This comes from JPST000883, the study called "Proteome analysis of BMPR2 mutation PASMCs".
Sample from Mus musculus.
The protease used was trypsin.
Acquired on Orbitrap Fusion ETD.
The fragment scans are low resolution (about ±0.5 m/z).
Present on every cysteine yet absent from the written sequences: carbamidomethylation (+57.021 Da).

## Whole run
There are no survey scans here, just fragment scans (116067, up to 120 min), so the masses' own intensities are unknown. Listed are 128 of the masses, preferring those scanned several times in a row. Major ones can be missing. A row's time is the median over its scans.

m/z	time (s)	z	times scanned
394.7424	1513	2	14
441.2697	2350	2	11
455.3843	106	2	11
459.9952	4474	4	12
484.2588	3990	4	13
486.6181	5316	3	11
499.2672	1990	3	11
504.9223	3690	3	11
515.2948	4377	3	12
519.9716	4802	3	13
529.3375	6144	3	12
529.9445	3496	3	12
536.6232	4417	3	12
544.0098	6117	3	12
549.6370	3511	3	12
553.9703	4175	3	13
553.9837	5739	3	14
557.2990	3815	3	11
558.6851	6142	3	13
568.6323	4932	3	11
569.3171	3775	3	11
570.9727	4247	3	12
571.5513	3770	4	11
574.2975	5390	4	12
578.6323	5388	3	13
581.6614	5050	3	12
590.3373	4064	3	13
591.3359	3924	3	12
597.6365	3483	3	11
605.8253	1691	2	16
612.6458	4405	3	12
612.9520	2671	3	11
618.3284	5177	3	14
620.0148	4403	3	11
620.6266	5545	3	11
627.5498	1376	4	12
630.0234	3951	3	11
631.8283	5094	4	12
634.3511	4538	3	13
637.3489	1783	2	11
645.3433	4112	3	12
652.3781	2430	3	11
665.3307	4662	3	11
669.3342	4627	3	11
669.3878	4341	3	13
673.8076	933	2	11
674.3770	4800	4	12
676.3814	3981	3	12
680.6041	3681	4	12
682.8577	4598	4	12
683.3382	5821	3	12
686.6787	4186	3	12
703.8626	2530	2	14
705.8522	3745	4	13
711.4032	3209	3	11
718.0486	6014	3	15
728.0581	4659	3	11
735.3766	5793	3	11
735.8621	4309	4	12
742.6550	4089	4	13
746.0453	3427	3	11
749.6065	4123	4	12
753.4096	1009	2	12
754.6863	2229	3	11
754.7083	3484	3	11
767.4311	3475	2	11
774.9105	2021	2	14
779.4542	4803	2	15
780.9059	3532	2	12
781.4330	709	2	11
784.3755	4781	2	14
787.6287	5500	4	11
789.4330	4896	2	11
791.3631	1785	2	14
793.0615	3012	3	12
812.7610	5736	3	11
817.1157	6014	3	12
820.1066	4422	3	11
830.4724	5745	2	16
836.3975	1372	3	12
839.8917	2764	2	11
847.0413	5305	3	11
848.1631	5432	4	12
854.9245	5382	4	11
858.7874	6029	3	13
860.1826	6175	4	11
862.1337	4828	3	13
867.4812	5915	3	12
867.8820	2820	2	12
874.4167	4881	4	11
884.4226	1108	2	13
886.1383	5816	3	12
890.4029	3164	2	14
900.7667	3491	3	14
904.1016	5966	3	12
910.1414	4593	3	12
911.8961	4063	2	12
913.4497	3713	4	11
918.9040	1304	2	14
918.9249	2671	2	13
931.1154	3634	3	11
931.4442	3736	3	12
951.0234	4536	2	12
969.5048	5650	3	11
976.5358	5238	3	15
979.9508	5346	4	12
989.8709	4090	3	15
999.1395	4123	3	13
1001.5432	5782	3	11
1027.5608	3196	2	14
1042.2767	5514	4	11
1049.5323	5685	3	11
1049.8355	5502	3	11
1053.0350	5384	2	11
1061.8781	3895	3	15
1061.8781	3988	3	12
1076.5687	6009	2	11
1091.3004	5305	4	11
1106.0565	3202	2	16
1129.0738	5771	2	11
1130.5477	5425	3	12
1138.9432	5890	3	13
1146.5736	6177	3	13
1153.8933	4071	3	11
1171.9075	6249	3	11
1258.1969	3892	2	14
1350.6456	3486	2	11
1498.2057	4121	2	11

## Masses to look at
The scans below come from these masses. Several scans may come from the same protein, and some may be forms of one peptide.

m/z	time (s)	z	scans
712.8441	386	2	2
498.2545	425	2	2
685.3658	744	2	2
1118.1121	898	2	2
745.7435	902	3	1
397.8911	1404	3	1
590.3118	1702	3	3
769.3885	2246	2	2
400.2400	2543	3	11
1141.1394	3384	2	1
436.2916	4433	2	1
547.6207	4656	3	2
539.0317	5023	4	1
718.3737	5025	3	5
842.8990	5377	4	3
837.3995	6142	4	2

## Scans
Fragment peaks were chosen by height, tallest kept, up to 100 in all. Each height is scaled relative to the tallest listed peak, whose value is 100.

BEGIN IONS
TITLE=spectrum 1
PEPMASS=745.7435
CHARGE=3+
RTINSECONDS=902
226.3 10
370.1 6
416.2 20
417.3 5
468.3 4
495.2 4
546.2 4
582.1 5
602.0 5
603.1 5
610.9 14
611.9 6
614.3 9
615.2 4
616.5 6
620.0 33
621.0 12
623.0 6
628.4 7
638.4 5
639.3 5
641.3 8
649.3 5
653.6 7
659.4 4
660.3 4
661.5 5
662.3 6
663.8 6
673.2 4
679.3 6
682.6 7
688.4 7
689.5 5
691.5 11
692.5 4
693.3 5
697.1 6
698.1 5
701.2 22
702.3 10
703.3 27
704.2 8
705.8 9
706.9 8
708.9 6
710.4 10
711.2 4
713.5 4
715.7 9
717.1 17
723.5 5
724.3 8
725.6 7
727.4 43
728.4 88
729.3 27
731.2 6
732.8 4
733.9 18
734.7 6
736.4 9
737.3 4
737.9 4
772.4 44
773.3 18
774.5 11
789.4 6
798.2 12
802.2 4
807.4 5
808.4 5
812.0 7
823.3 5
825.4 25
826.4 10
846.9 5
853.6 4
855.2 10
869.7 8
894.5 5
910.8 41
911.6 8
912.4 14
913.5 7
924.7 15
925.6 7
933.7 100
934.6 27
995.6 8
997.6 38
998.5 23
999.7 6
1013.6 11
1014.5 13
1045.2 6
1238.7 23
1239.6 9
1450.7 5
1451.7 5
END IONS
Peak annotations: 416.2 -> y4; 641.3 -> y6; 728.4 -> y7; 825.4 -> y8; 912.4 -> y9; 1013.6 -> y10; 1238.7 -> y12; 620.0 -> y12++; 933.7 -> y18++; 370.1 -> b4; 614.3 -> b6; 701.2 -> b7; 772.4 -> b8; 662.3 -> b13++; 705.8 -> b14++; 798.2 -> b16++; 910.8 -> b18++; 1045.2 -> b21++; 710.4 -> y7-H2O; 807.4 -> y8-H2O; 894.5 -> y9-H2O; 610.9 -> y12-H2O++; 924.7 -> y18-H2O++; 997.6 -> y19++ or b10; 417.3 -> y4 isotope; 615.2 -> b6 isotope; 702.3 -> b7 isotope; 711.2 -> y7-H2O isotope; 729.3 -> y7 isotope; 773.3 -> b8 isotope; 826.4 -> y8 isotope; 913.5 -> y9 isotope; 1239.6 -> y12 isotope
What it could be:
1. SGPKPFSAPKPQTSPSPKPATK (secure, 99%)

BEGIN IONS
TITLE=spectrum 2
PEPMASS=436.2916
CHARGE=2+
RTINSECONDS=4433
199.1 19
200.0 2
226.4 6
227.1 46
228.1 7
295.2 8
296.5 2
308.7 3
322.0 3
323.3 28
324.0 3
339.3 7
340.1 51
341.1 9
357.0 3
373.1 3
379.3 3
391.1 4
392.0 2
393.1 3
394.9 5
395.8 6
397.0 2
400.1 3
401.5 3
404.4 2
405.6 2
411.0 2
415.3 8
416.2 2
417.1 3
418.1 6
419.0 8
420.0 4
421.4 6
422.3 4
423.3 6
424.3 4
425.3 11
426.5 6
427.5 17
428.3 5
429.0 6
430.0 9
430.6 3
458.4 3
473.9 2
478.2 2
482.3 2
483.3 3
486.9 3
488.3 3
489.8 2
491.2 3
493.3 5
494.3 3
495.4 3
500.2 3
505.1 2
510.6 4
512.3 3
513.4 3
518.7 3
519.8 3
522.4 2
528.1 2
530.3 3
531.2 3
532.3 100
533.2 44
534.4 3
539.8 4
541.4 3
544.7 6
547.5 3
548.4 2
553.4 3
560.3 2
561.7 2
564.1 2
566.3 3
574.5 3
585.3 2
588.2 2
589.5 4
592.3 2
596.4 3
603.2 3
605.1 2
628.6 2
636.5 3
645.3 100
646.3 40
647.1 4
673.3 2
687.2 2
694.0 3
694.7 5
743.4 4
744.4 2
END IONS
Peak annotations: no ion series assigned
What it could be: no confident match

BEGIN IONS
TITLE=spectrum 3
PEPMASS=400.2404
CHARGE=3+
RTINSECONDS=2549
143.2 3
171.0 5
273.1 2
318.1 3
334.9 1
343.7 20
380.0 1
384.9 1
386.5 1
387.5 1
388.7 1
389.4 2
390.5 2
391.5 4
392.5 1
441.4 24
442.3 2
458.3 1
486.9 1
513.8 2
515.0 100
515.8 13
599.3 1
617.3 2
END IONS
Peak annotations: 515.0 -> y8++; 343.7 -> y8+++; 171.0 -> b2; 441.4 -> b4; 143.2 -> a2; 442.3 -> b4 isotope
What it could be:
1. GLNRIQTQIR (favoured, 70%)

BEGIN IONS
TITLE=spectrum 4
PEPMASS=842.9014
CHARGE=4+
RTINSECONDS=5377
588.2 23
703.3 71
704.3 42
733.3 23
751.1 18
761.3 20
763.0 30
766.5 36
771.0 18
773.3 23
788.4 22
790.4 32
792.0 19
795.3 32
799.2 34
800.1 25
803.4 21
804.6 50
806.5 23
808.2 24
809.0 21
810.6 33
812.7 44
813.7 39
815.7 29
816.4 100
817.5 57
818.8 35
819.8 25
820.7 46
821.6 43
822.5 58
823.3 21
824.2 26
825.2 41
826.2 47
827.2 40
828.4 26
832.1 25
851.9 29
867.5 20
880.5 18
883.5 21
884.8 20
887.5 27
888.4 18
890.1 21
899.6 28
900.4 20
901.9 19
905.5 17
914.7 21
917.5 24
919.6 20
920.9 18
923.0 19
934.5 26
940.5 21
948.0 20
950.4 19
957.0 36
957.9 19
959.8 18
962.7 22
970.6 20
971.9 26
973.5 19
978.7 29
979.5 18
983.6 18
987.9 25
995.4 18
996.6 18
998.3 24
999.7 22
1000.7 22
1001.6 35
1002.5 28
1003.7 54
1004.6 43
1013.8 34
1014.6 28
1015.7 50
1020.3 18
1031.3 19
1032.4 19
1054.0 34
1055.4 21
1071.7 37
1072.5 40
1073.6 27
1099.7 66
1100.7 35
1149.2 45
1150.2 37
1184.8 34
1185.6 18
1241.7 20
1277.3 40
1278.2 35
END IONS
Peak annotations: 588.2 -> y5; 703.3 -> y6; 816.4 -> y7; 887.5 -> y8; 1001.6 -> y9; 1072.5 -> y10; 957.0 -> b16++; 1013.8 -> b17++; 1099.7 -> b19++; 1149.2 -> b20++; 1184.8 -> b21++; 1241.7 -> b22++; 1277.3 -> b23++; 704.3 -> y6 isotope; 817.5 -> y7 isotope; 888.4 -> y8 isotope; 1002.5 -> y9 isotope; 1073.6 -> y10 isotope
What it could be:
1. VGPDTERIYDDDFFQNLDGVANALDNIDAR (secure, 99%)

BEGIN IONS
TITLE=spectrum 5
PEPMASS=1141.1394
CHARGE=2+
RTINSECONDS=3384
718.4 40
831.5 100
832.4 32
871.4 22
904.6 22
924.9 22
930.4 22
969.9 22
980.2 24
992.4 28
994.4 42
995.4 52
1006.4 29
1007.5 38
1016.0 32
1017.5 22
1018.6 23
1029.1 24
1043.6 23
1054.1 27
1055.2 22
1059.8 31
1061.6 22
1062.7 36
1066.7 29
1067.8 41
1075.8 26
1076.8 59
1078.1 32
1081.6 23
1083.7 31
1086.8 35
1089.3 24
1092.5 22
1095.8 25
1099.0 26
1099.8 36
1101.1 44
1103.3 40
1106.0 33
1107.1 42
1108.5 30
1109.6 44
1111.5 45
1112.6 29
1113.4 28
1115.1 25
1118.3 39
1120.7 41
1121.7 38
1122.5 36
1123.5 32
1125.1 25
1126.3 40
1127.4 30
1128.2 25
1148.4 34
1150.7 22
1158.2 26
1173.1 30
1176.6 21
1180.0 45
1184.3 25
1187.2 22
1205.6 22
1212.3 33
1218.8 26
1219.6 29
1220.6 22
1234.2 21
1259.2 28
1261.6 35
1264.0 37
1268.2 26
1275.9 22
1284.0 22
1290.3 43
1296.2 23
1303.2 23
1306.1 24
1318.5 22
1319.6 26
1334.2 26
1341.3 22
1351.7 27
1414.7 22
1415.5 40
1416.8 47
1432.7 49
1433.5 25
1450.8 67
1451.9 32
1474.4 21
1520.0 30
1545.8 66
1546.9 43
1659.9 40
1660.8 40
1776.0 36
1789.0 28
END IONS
Peak annotations: 831.5 -> y7; 930.4 -> y8; 1319.6 -> y11; 1545.8 -> y13; 1659.9 -> y14; 1351.7 -> b12; 1450.8 -> b13; 1776.0 -> b16; 718.4 -> b7-H2O; 1205.6 -> y10 or b11-H2O; 832.4 -> y7 isotope; 1451.9 -> b13 isotope; 1546.9 -> y13 isotope
What it could be:
1. GVHTVKNPENFKVPLDVIFK (secure, 99%)

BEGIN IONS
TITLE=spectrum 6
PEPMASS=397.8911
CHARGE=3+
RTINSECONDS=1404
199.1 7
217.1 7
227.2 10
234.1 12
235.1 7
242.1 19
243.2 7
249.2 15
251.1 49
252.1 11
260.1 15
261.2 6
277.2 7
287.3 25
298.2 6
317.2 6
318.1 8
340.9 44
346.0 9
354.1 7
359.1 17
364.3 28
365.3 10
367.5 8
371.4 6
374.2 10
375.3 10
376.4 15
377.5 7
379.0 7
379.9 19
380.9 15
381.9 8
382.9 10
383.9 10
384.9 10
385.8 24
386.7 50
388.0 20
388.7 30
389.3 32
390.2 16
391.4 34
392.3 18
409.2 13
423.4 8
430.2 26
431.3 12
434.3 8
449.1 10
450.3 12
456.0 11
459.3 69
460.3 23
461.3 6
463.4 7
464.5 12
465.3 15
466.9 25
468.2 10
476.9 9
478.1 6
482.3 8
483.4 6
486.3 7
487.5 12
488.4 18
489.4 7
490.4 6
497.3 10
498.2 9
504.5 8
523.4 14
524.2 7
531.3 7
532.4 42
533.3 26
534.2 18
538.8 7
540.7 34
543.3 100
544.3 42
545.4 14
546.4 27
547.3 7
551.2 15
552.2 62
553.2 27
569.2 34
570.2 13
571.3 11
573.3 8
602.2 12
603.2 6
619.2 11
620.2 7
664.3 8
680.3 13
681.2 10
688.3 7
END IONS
Peak annotations: 573.3 -> y5; 287.3 -> y5++; 688.3 -> y6; 466.9 -> y8++; 532.4 -> y9++; 260.1 -> b2; 619.2 -> b5; 523.4 -> b9++ or y9-H2O++
What it could be:
1. KMMLDLNKAK (probable, 90%)

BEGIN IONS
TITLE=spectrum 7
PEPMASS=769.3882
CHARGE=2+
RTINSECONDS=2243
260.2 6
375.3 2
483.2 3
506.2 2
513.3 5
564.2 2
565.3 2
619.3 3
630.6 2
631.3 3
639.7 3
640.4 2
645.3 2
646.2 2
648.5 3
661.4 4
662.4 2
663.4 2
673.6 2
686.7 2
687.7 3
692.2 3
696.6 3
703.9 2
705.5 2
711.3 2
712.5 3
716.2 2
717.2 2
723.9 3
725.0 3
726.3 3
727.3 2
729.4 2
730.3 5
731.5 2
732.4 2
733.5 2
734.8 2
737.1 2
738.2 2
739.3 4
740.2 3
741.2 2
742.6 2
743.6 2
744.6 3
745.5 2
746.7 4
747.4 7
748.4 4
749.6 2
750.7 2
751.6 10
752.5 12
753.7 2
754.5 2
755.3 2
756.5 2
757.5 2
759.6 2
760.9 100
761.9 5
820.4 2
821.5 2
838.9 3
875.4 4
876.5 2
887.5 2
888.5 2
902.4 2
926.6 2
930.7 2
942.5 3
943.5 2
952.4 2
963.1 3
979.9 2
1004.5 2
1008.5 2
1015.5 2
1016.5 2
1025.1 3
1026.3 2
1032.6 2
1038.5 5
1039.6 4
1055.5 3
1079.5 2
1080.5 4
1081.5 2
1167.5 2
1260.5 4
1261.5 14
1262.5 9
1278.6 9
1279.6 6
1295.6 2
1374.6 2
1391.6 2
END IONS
Peak annotations: 260.2 -> y2; 619.3 -> y5; 747.4 -> y6; 1038.5 -> y8; 1167.5 -> y9; 1278.6 -> b10; 730.3 -> y6-NH3; 483.2 -> b4-NH3; 1015.5 -> b8-NH3; 1260.5 -> b10-H2O; 1261.5 -> b10-NH3; 748.4 -> y6 isotope; 1039.6 -> y8 isotope; 1262.5 -> b10-NH3 isotope; 1279.6 -> b10 isotope
What it could be:
1. QNQEYKQLMDIK (secure, 99%)

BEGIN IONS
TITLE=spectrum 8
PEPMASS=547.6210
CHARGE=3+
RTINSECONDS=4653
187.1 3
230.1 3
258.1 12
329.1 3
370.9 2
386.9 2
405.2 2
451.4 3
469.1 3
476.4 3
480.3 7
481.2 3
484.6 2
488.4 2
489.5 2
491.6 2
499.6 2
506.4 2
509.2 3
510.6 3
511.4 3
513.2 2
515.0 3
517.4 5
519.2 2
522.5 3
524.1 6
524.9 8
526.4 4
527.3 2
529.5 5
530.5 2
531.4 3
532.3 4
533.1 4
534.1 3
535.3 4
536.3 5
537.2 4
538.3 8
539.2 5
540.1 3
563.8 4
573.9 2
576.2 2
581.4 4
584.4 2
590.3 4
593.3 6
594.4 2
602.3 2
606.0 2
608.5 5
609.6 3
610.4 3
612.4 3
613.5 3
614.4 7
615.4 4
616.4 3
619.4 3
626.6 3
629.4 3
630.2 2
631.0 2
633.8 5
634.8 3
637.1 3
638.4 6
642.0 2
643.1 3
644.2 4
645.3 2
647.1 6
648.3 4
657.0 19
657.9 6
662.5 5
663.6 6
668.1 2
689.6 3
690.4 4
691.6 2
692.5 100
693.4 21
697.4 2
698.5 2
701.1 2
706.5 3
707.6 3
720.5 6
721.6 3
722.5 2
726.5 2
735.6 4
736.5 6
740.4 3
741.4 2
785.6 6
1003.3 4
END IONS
Peak annotations: 480.3 -> y4; 593.3 -> y5; 740.4 -> y6; 657.0 -> y10++; 692.5 -> y11++; 258.1 -> b2; 329.1 -> b3; 644.2 -> b5; 481.2 -> y4 isotope; 594.4 -> y5 isotope
What it could be:
1. AWAWEKEFISFVK (secure, 99%)

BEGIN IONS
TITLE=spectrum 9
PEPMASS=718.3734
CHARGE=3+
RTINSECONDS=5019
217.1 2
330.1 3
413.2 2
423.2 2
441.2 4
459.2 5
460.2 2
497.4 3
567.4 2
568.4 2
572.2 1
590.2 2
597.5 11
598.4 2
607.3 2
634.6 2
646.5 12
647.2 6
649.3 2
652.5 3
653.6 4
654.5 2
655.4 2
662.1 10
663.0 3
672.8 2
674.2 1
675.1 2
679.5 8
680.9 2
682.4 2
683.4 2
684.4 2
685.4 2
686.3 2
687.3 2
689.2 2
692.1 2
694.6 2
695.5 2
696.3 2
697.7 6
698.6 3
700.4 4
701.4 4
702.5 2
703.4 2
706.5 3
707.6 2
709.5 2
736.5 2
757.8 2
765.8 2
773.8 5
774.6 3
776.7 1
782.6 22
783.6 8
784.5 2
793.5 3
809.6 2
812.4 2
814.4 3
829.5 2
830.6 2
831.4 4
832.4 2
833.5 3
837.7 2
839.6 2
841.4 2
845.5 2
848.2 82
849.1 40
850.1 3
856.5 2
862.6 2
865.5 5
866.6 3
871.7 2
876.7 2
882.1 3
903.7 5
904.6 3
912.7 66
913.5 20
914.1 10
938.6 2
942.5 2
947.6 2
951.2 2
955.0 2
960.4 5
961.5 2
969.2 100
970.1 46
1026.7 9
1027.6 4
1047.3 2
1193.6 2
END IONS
Peak annotations: 736.5 -> y6; 865.5 -> y7; 597.5 -> y10++; 662.1 -> y11++; 782.6 -> y13++; 848.2 -> y14++; 912.7 -> y15++; 969.2 -> y16++; 646.5 -> y16+++; 1026.7 -> y17++; 217.1 -> b2; 330.1 -> b3; 459.2 -> b4; 590.2 -> b5; 831.4 -> b7; 960.4 -> b8; 441.2 -> b4-H2O; 814.4 -> b7-NH3; 460.2 -> b4 isotope; 832.4 -> b7 isotope; 866.6 -> y7 isotope; 961.5 -> b8 isotope
What it could be:
1. TDLEMQIESLKEELAYLK (secure, 99%)

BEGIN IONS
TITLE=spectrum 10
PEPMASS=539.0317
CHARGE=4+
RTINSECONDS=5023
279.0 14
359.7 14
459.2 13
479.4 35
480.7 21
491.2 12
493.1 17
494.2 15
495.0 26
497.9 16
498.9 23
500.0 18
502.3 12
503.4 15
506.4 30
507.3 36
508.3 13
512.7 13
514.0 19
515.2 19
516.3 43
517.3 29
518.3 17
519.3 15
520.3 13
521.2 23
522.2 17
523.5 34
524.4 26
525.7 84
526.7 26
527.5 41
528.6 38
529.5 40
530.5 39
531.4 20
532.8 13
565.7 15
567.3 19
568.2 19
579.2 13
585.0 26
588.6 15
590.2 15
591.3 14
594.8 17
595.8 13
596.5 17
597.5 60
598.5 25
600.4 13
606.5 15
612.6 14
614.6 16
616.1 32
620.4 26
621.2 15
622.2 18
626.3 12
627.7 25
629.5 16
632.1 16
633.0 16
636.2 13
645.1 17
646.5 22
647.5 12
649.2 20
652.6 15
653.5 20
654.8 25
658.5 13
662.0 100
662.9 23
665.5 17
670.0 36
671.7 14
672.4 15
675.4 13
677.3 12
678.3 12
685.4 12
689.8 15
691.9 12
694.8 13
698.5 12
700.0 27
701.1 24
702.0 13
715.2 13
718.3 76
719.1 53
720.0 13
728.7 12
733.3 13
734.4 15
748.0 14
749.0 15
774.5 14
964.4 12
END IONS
The same neutral mass as scan 9, in a different charge state and at about the same time. Shared peaks include that scan's b4, b5, y10++ and y11++.
Peak annotations: 597.5 -> y10++; 662.0 -> y11++; 479.4 -> y12+++; 459.2 -> b4; 590.2 -> b5; 645.1 -> b11++; 718.3 -> b6 or y12++
What it could be:
1. TDLEMQIESLKEELAYLK (probable, 90%)

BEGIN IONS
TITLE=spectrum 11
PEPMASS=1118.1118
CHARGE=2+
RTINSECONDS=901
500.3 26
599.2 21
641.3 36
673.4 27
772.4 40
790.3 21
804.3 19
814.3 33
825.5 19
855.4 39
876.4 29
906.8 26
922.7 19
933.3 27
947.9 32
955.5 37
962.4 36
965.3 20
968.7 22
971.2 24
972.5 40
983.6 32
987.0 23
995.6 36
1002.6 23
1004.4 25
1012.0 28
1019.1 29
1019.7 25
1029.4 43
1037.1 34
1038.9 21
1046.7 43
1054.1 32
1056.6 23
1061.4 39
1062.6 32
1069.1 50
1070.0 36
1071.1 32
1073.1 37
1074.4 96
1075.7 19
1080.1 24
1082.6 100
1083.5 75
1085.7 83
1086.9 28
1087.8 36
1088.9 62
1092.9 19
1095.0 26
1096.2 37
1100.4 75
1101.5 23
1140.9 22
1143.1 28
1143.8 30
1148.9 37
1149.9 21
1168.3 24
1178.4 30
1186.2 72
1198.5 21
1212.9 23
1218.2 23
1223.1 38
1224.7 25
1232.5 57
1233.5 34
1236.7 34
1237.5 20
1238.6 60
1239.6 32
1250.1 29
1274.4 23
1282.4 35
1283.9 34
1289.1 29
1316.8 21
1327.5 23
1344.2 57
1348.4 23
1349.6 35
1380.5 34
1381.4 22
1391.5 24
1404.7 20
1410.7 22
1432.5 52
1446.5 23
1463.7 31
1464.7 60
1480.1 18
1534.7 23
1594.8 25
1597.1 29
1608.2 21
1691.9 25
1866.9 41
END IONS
The same neutral mass as scan 1, at another charge and at about the same time. The peaks in common include scan 1's b8, y6, y8 and y12.
Peak annotations: 641.3 -> y6; 825.5 -> y8; 1238.6 -> y12; 1463.7 -> y14; 1534.7 -> y15; 772.4 -> b8; 1410.7 -> b14; 1594.8 -> b16; 1691.9 -> b17; 673.4 -> a7; 1239.6 -> y12 isotope
What it could be:
1. SGPKPFSAPKPQTSPSPKPATK (probable, 90%)

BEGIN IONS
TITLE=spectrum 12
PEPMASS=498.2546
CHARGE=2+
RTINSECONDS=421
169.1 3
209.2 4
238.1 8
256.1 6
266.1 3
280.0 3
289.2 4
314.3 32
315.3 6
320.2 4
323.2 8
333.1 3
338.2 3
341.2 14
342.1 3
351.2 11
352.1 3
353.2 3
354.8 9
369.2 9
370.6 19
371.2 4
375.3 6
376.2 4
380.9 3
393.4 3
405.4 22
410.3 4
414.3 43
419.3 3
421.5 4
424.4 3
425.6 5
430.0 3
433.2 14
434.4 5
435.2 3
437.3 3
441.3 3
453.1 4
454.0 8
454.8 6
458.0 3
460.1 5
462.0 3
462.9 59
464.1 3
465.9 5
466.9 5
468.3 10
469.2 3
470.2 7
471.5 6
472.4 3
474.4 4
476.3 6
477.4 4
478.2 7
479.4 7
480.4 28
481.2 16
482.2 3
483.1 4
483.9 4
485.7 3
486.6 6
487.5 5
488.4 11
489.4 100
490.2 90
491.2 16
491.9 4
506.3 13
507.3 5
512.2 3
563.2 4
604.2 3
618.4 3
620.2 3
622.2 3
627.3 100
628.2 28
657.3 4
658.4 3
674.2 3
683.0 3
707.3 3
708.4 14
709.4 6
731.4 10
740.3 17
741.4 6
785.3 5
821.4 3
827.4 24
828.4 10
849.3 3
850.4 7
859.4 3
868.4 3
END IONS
Peak annotations: 289.2 -> y3; 376.2 -> y4; 433.2 -> y5; 490.2 -> y6; 627.3 -> y7; 314.3 -> y7++; 740.3 -> y8; 370.6 -> y8++; 827.4 -> y9; 414.3 -> y9++; 462.9 -> y10++; 169.1 -> b2; 256.1 -> b3; 369.2 -> b4; 506.3 -> b5; 563.2 -> b6; 620.2 -> b7; 707.3 -> b8; 821.4 -> b10; 405.4 -> y9-H2O++; 238.1 -> b3-H2O; 351.2 -> b4-H2O; 341.2 -> a4; 489.4 -> prec-H2O++; 352.1 -> b4-H2O isotope; 491.2 -> y6 isotope; 507.3 -> b5 isotope; 628.2 -> y7 isotope; 741.4 -> y8 isotope; 828.4 -> y9 isotope
What it could be:
1. APSIHGGSGGR (secure, 99%)

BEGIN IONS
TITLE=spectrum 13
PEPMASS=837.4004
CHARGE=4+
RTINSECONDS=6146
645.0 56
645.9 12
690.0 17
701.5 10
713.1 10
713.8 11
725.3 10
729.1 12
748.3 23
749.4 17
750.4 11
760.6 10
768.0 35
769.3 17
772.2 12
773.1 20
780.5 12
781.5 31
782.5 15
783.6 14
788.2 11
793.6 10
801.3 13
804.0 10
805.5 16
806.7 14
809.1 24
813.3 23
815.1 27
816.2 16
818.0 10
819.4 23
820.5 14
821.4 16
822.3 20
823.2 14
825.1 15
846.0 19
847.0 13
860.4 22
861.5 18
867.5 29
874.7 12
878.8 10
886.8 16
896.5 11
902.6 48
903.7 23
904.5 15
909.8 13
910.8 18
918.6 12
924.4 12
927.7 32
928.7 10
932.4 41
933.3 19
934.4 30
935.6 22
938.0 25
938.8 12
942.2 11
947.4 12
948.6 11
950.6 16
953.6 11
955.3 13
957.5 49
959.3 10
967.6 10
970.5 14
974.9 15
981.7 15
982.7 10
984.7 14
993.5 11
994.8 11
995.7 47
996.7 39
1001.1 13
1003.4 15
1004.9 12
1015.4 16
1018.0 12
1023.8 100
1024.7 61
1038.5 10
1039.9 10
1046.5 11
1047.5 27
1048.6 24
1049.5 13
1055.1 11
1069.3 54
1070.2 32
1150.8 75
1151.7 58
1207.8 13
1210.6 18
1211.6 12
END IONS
Peak annotations: 819.4 -> y7; 947.4 -> y8; 645.0 -> y11++; 781.5 -> y13++; 846.0 -> y14++; 902.6 -> y15++; 938.0 -> y16++; 995.7 -> y17++; 1069.3 -> y18++; 1150.8 -> y19++; 1023.8 -> y25+++; 748.3 -> b6; 934.4 -> b7; 1047.5 -> b8; 1210.6 -> b9; 820.5 -> y7 isotope; 1211.6 -> b9 isotope
What it could be:
1. FMPIMQWLYFDALECLPEDKEALTEEK (secure, 99%)

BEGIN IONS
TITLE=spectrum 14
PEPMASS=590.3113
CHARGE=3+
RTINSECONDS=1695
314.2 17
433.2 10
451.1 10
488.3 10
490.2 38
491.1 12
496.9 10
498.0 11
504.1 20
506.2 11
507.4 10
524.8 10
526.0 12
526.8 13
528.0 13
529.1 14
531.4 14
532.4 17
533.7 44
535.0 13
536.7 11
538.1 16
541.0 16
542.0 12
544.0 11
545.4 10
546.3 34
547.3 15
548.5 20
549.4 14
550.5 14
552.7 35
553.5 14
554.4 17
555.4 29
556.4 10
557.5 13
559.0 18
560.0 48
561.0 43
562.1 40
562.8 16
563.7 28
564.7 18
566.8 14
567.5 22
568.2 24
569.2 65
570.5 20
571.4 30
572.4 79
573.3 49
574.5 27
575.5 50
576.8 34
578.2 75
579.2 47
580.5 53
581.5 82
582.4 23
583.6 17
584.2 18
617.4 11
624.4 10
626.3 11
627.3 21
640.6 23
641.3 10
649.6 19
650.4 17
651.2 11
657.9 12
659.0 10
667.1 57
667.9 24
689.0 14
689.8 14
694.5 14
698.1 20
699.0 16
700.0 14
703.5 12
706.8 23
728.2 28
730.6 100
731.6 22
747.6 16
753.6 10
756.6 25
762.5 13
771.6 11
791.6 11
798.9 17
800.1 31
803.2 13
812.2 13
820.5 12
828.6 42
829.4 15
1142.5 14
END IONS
Against scan 12, this peptide measures about 773.42 Da heavier. The peaks in common include that scan's y5, y6 and y7. Moved by the same mass: scan 12's b4 to 1142.5 (b12 here).
Peak annotations: 433.2 -> y5; 490.2 -> y6; 627.3 -> y7; 728.2 -> y15++; 756.6 -> y16++; 800.1 -> y17++; 533.7 -> y17+++; 828.6 -> y18++; 552.7 -> y18+++; 1142.5 -> b12; 640.6 -> b13++; 491.1 -> y6 isotope
What it could be:
1. IGSGGVFRAPSIHGGSGGR (secure, 99%)

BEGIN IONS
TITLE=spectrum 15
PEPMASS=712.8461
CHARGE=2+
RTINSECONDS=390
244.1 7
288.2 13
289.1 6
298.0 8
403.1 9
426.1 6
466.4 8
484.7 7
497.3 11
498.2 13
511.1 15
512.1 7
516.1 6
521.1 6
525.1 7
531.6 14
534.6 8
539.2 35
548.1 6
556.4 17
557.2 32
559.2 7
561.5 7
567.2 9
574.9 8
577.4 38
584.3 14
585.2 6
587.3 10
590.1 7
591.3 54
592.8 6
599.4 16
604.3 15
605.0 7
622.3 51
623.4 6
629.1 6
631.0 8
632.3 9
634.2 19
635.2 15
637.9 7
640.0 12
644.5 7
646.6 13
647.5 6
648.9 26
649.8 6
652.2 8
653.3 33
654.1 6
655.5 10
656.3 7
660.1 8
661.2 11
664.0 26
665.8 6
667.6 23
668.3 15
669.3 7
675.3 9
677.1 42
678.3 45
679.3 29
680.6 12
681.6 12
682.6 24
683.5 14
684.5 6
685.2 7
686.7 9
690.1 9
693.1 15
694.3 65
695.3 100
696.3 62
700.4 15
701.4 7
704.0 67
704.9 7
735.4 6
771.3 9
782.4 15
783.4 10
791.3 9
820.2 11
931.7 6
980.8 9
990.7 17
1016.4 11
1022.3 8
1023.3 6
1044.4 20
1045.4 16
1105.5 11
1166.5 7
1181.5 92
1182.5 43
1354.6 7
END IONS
Peak annotations: 244.1 -> y2; 791.3 -> y6; 1105.5 -> y9; 634.2 -> b5; 771.3 -> b6; 1044.4 -> b8; 1181.5 -> b9; 591.3 -> b9++; 704.0 -> prec-H2O++; 1045.4 -> b8 isotope; 1182.5 -> b9 isotope
What it could be:
1. YRGQEHCLHPK (secure, 98%)

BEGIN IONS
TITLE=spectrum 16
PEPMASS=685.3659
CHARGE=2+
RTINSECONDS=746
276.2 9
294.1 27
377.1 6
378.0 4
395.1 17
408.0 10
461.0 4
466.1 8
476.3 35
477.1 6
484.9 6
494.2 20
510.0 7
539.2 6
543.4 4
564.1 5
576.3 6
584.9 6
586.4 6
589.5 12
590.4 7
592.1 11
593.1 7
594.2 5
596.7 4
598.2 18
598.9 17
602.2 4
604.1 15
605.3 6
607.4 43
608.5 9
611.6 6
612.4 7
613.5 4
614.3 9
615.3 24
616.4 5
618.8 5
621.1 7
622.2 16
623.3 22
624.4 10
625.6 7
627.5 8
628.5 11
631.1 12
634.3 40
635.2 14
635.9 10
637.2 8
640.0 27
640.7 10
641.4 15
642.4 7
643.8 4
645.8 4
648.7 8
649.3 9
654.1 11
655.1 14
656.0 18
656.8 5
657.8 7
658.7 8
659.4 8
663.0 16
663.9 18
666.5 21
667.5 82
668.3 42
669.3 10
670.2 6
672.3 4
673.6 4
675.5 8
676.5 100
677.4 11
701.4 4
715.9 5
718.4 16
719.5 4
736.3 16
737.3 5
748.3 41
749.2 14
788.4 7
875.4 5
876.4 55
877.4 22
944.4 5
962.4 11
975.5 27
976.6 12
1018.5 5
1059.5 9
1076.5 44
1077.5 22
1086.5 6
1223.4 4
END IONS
Compared with scan 5, the neutral mass is about 911.55 Da lighter. Moved by the same mass: scan 5's y11 to 408.0 (y3 here), y13 to 634.3 (y5 here), y14 to 748.3 (y6 here).
Peak annotations: 408.0 -> y3; 634.3 -> y5; 748.3 -> y6; 876.4 -> y7; 975.5 -> y8; 1076.5 -> y9; 607.4 -> y10++; 395.1 -> b4; 494.2 -> b5; 622.2 -> b6; 736.3 -> b7; 962.4 -> b9; 377.1 -> b4-H2O; 476.3 -> b5-H2O; 718.4 -> b7-H2O; 944.4 -> b9-H2O; 466.1 -> a5; 276.2 -> b3-H2O or y2-H2O; 294.1 -> y2 or b3; 1059.5 -> b10-NH3 or y9-NH3; 676.5 -> prec-H2O++; 477.1 -> b5-H2O isotope; 635.2 -> y5 isotope; 719.5 -> b7-H2O isotope; 737.3 -> b7 isotope; 749.2 -> y6 isotope; 877.4 -> y7 isotope; 976.6 -> y8 isotope; 1077.5 -> y9 isotope
What it could be:
1. GVHTVKNPENFK (secure, 99%)

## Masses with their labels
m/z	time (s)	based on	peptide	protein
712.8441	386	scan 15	YRGQEHCLHPK	Cxcl14
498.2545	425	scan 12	APSIHGGSGGR	Krt19 (or a close relative)
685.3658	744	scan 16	GVHTVKNPENFK	Lamp2
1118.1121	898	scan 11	SGPKPFSAPKPQTSPSPKPATK	Cap1
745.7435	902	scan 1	SGPKPFSAPKPQTSPSPKPATK	Cap1
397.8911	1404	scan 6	KMMLDLNKAK	Hadhb
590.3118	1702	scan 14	IGSGGVFRAPSIHGGSGGR	Krt19 (or a close relative)
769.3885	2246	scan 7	QNQEYKQLMDIK	Krt19 (or a close relative)
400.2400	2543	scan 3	GLNRIQTQIR (uncertain)	Atp2b1 (or a close relative), if the peptide is right
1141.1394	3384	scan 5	GVHTVKNPENFKVPLDVIFK	Lamp2
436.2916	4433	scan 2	not assigned	-
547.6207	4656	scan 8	AWAWEKEFISFVK	Npc1
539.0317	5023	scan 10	TDLEMQIESLKEELAYLK	Krt19 (or a close relative)
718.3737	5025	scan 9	TDLEMQIESLKEELAYLK	Krt19 (or a close relative)
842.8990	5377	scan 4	VGPDTERIYDDDFFQNLDGVANALDNIDAR	Uba1
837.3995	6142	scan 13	FMPIMQWLYFDALECLPEDKEALTEEK	Uba1

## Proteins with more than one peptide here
- Scans 4 and 13: 2 peptides of Ubiquitin-like modifier-activating enzyme 1 (Uba1, Q02053). These scans cover residues 417-443 and 552-581 of its 1058 residues.
- Scans 5 and 16: 2 peptides of Lysosome-associated membrane glycoprotein 2 (Lamp2, P17047). These scans cover residues 129-148 of its 415 residues.
- Scans 7, 9, 10, 12 and 14: 4 peptides of Keratin, type I cytoskeletal 19 (Krt19, P19001). These scans cover residues 25-43, 201-218 and 362-373 of its 403 residues.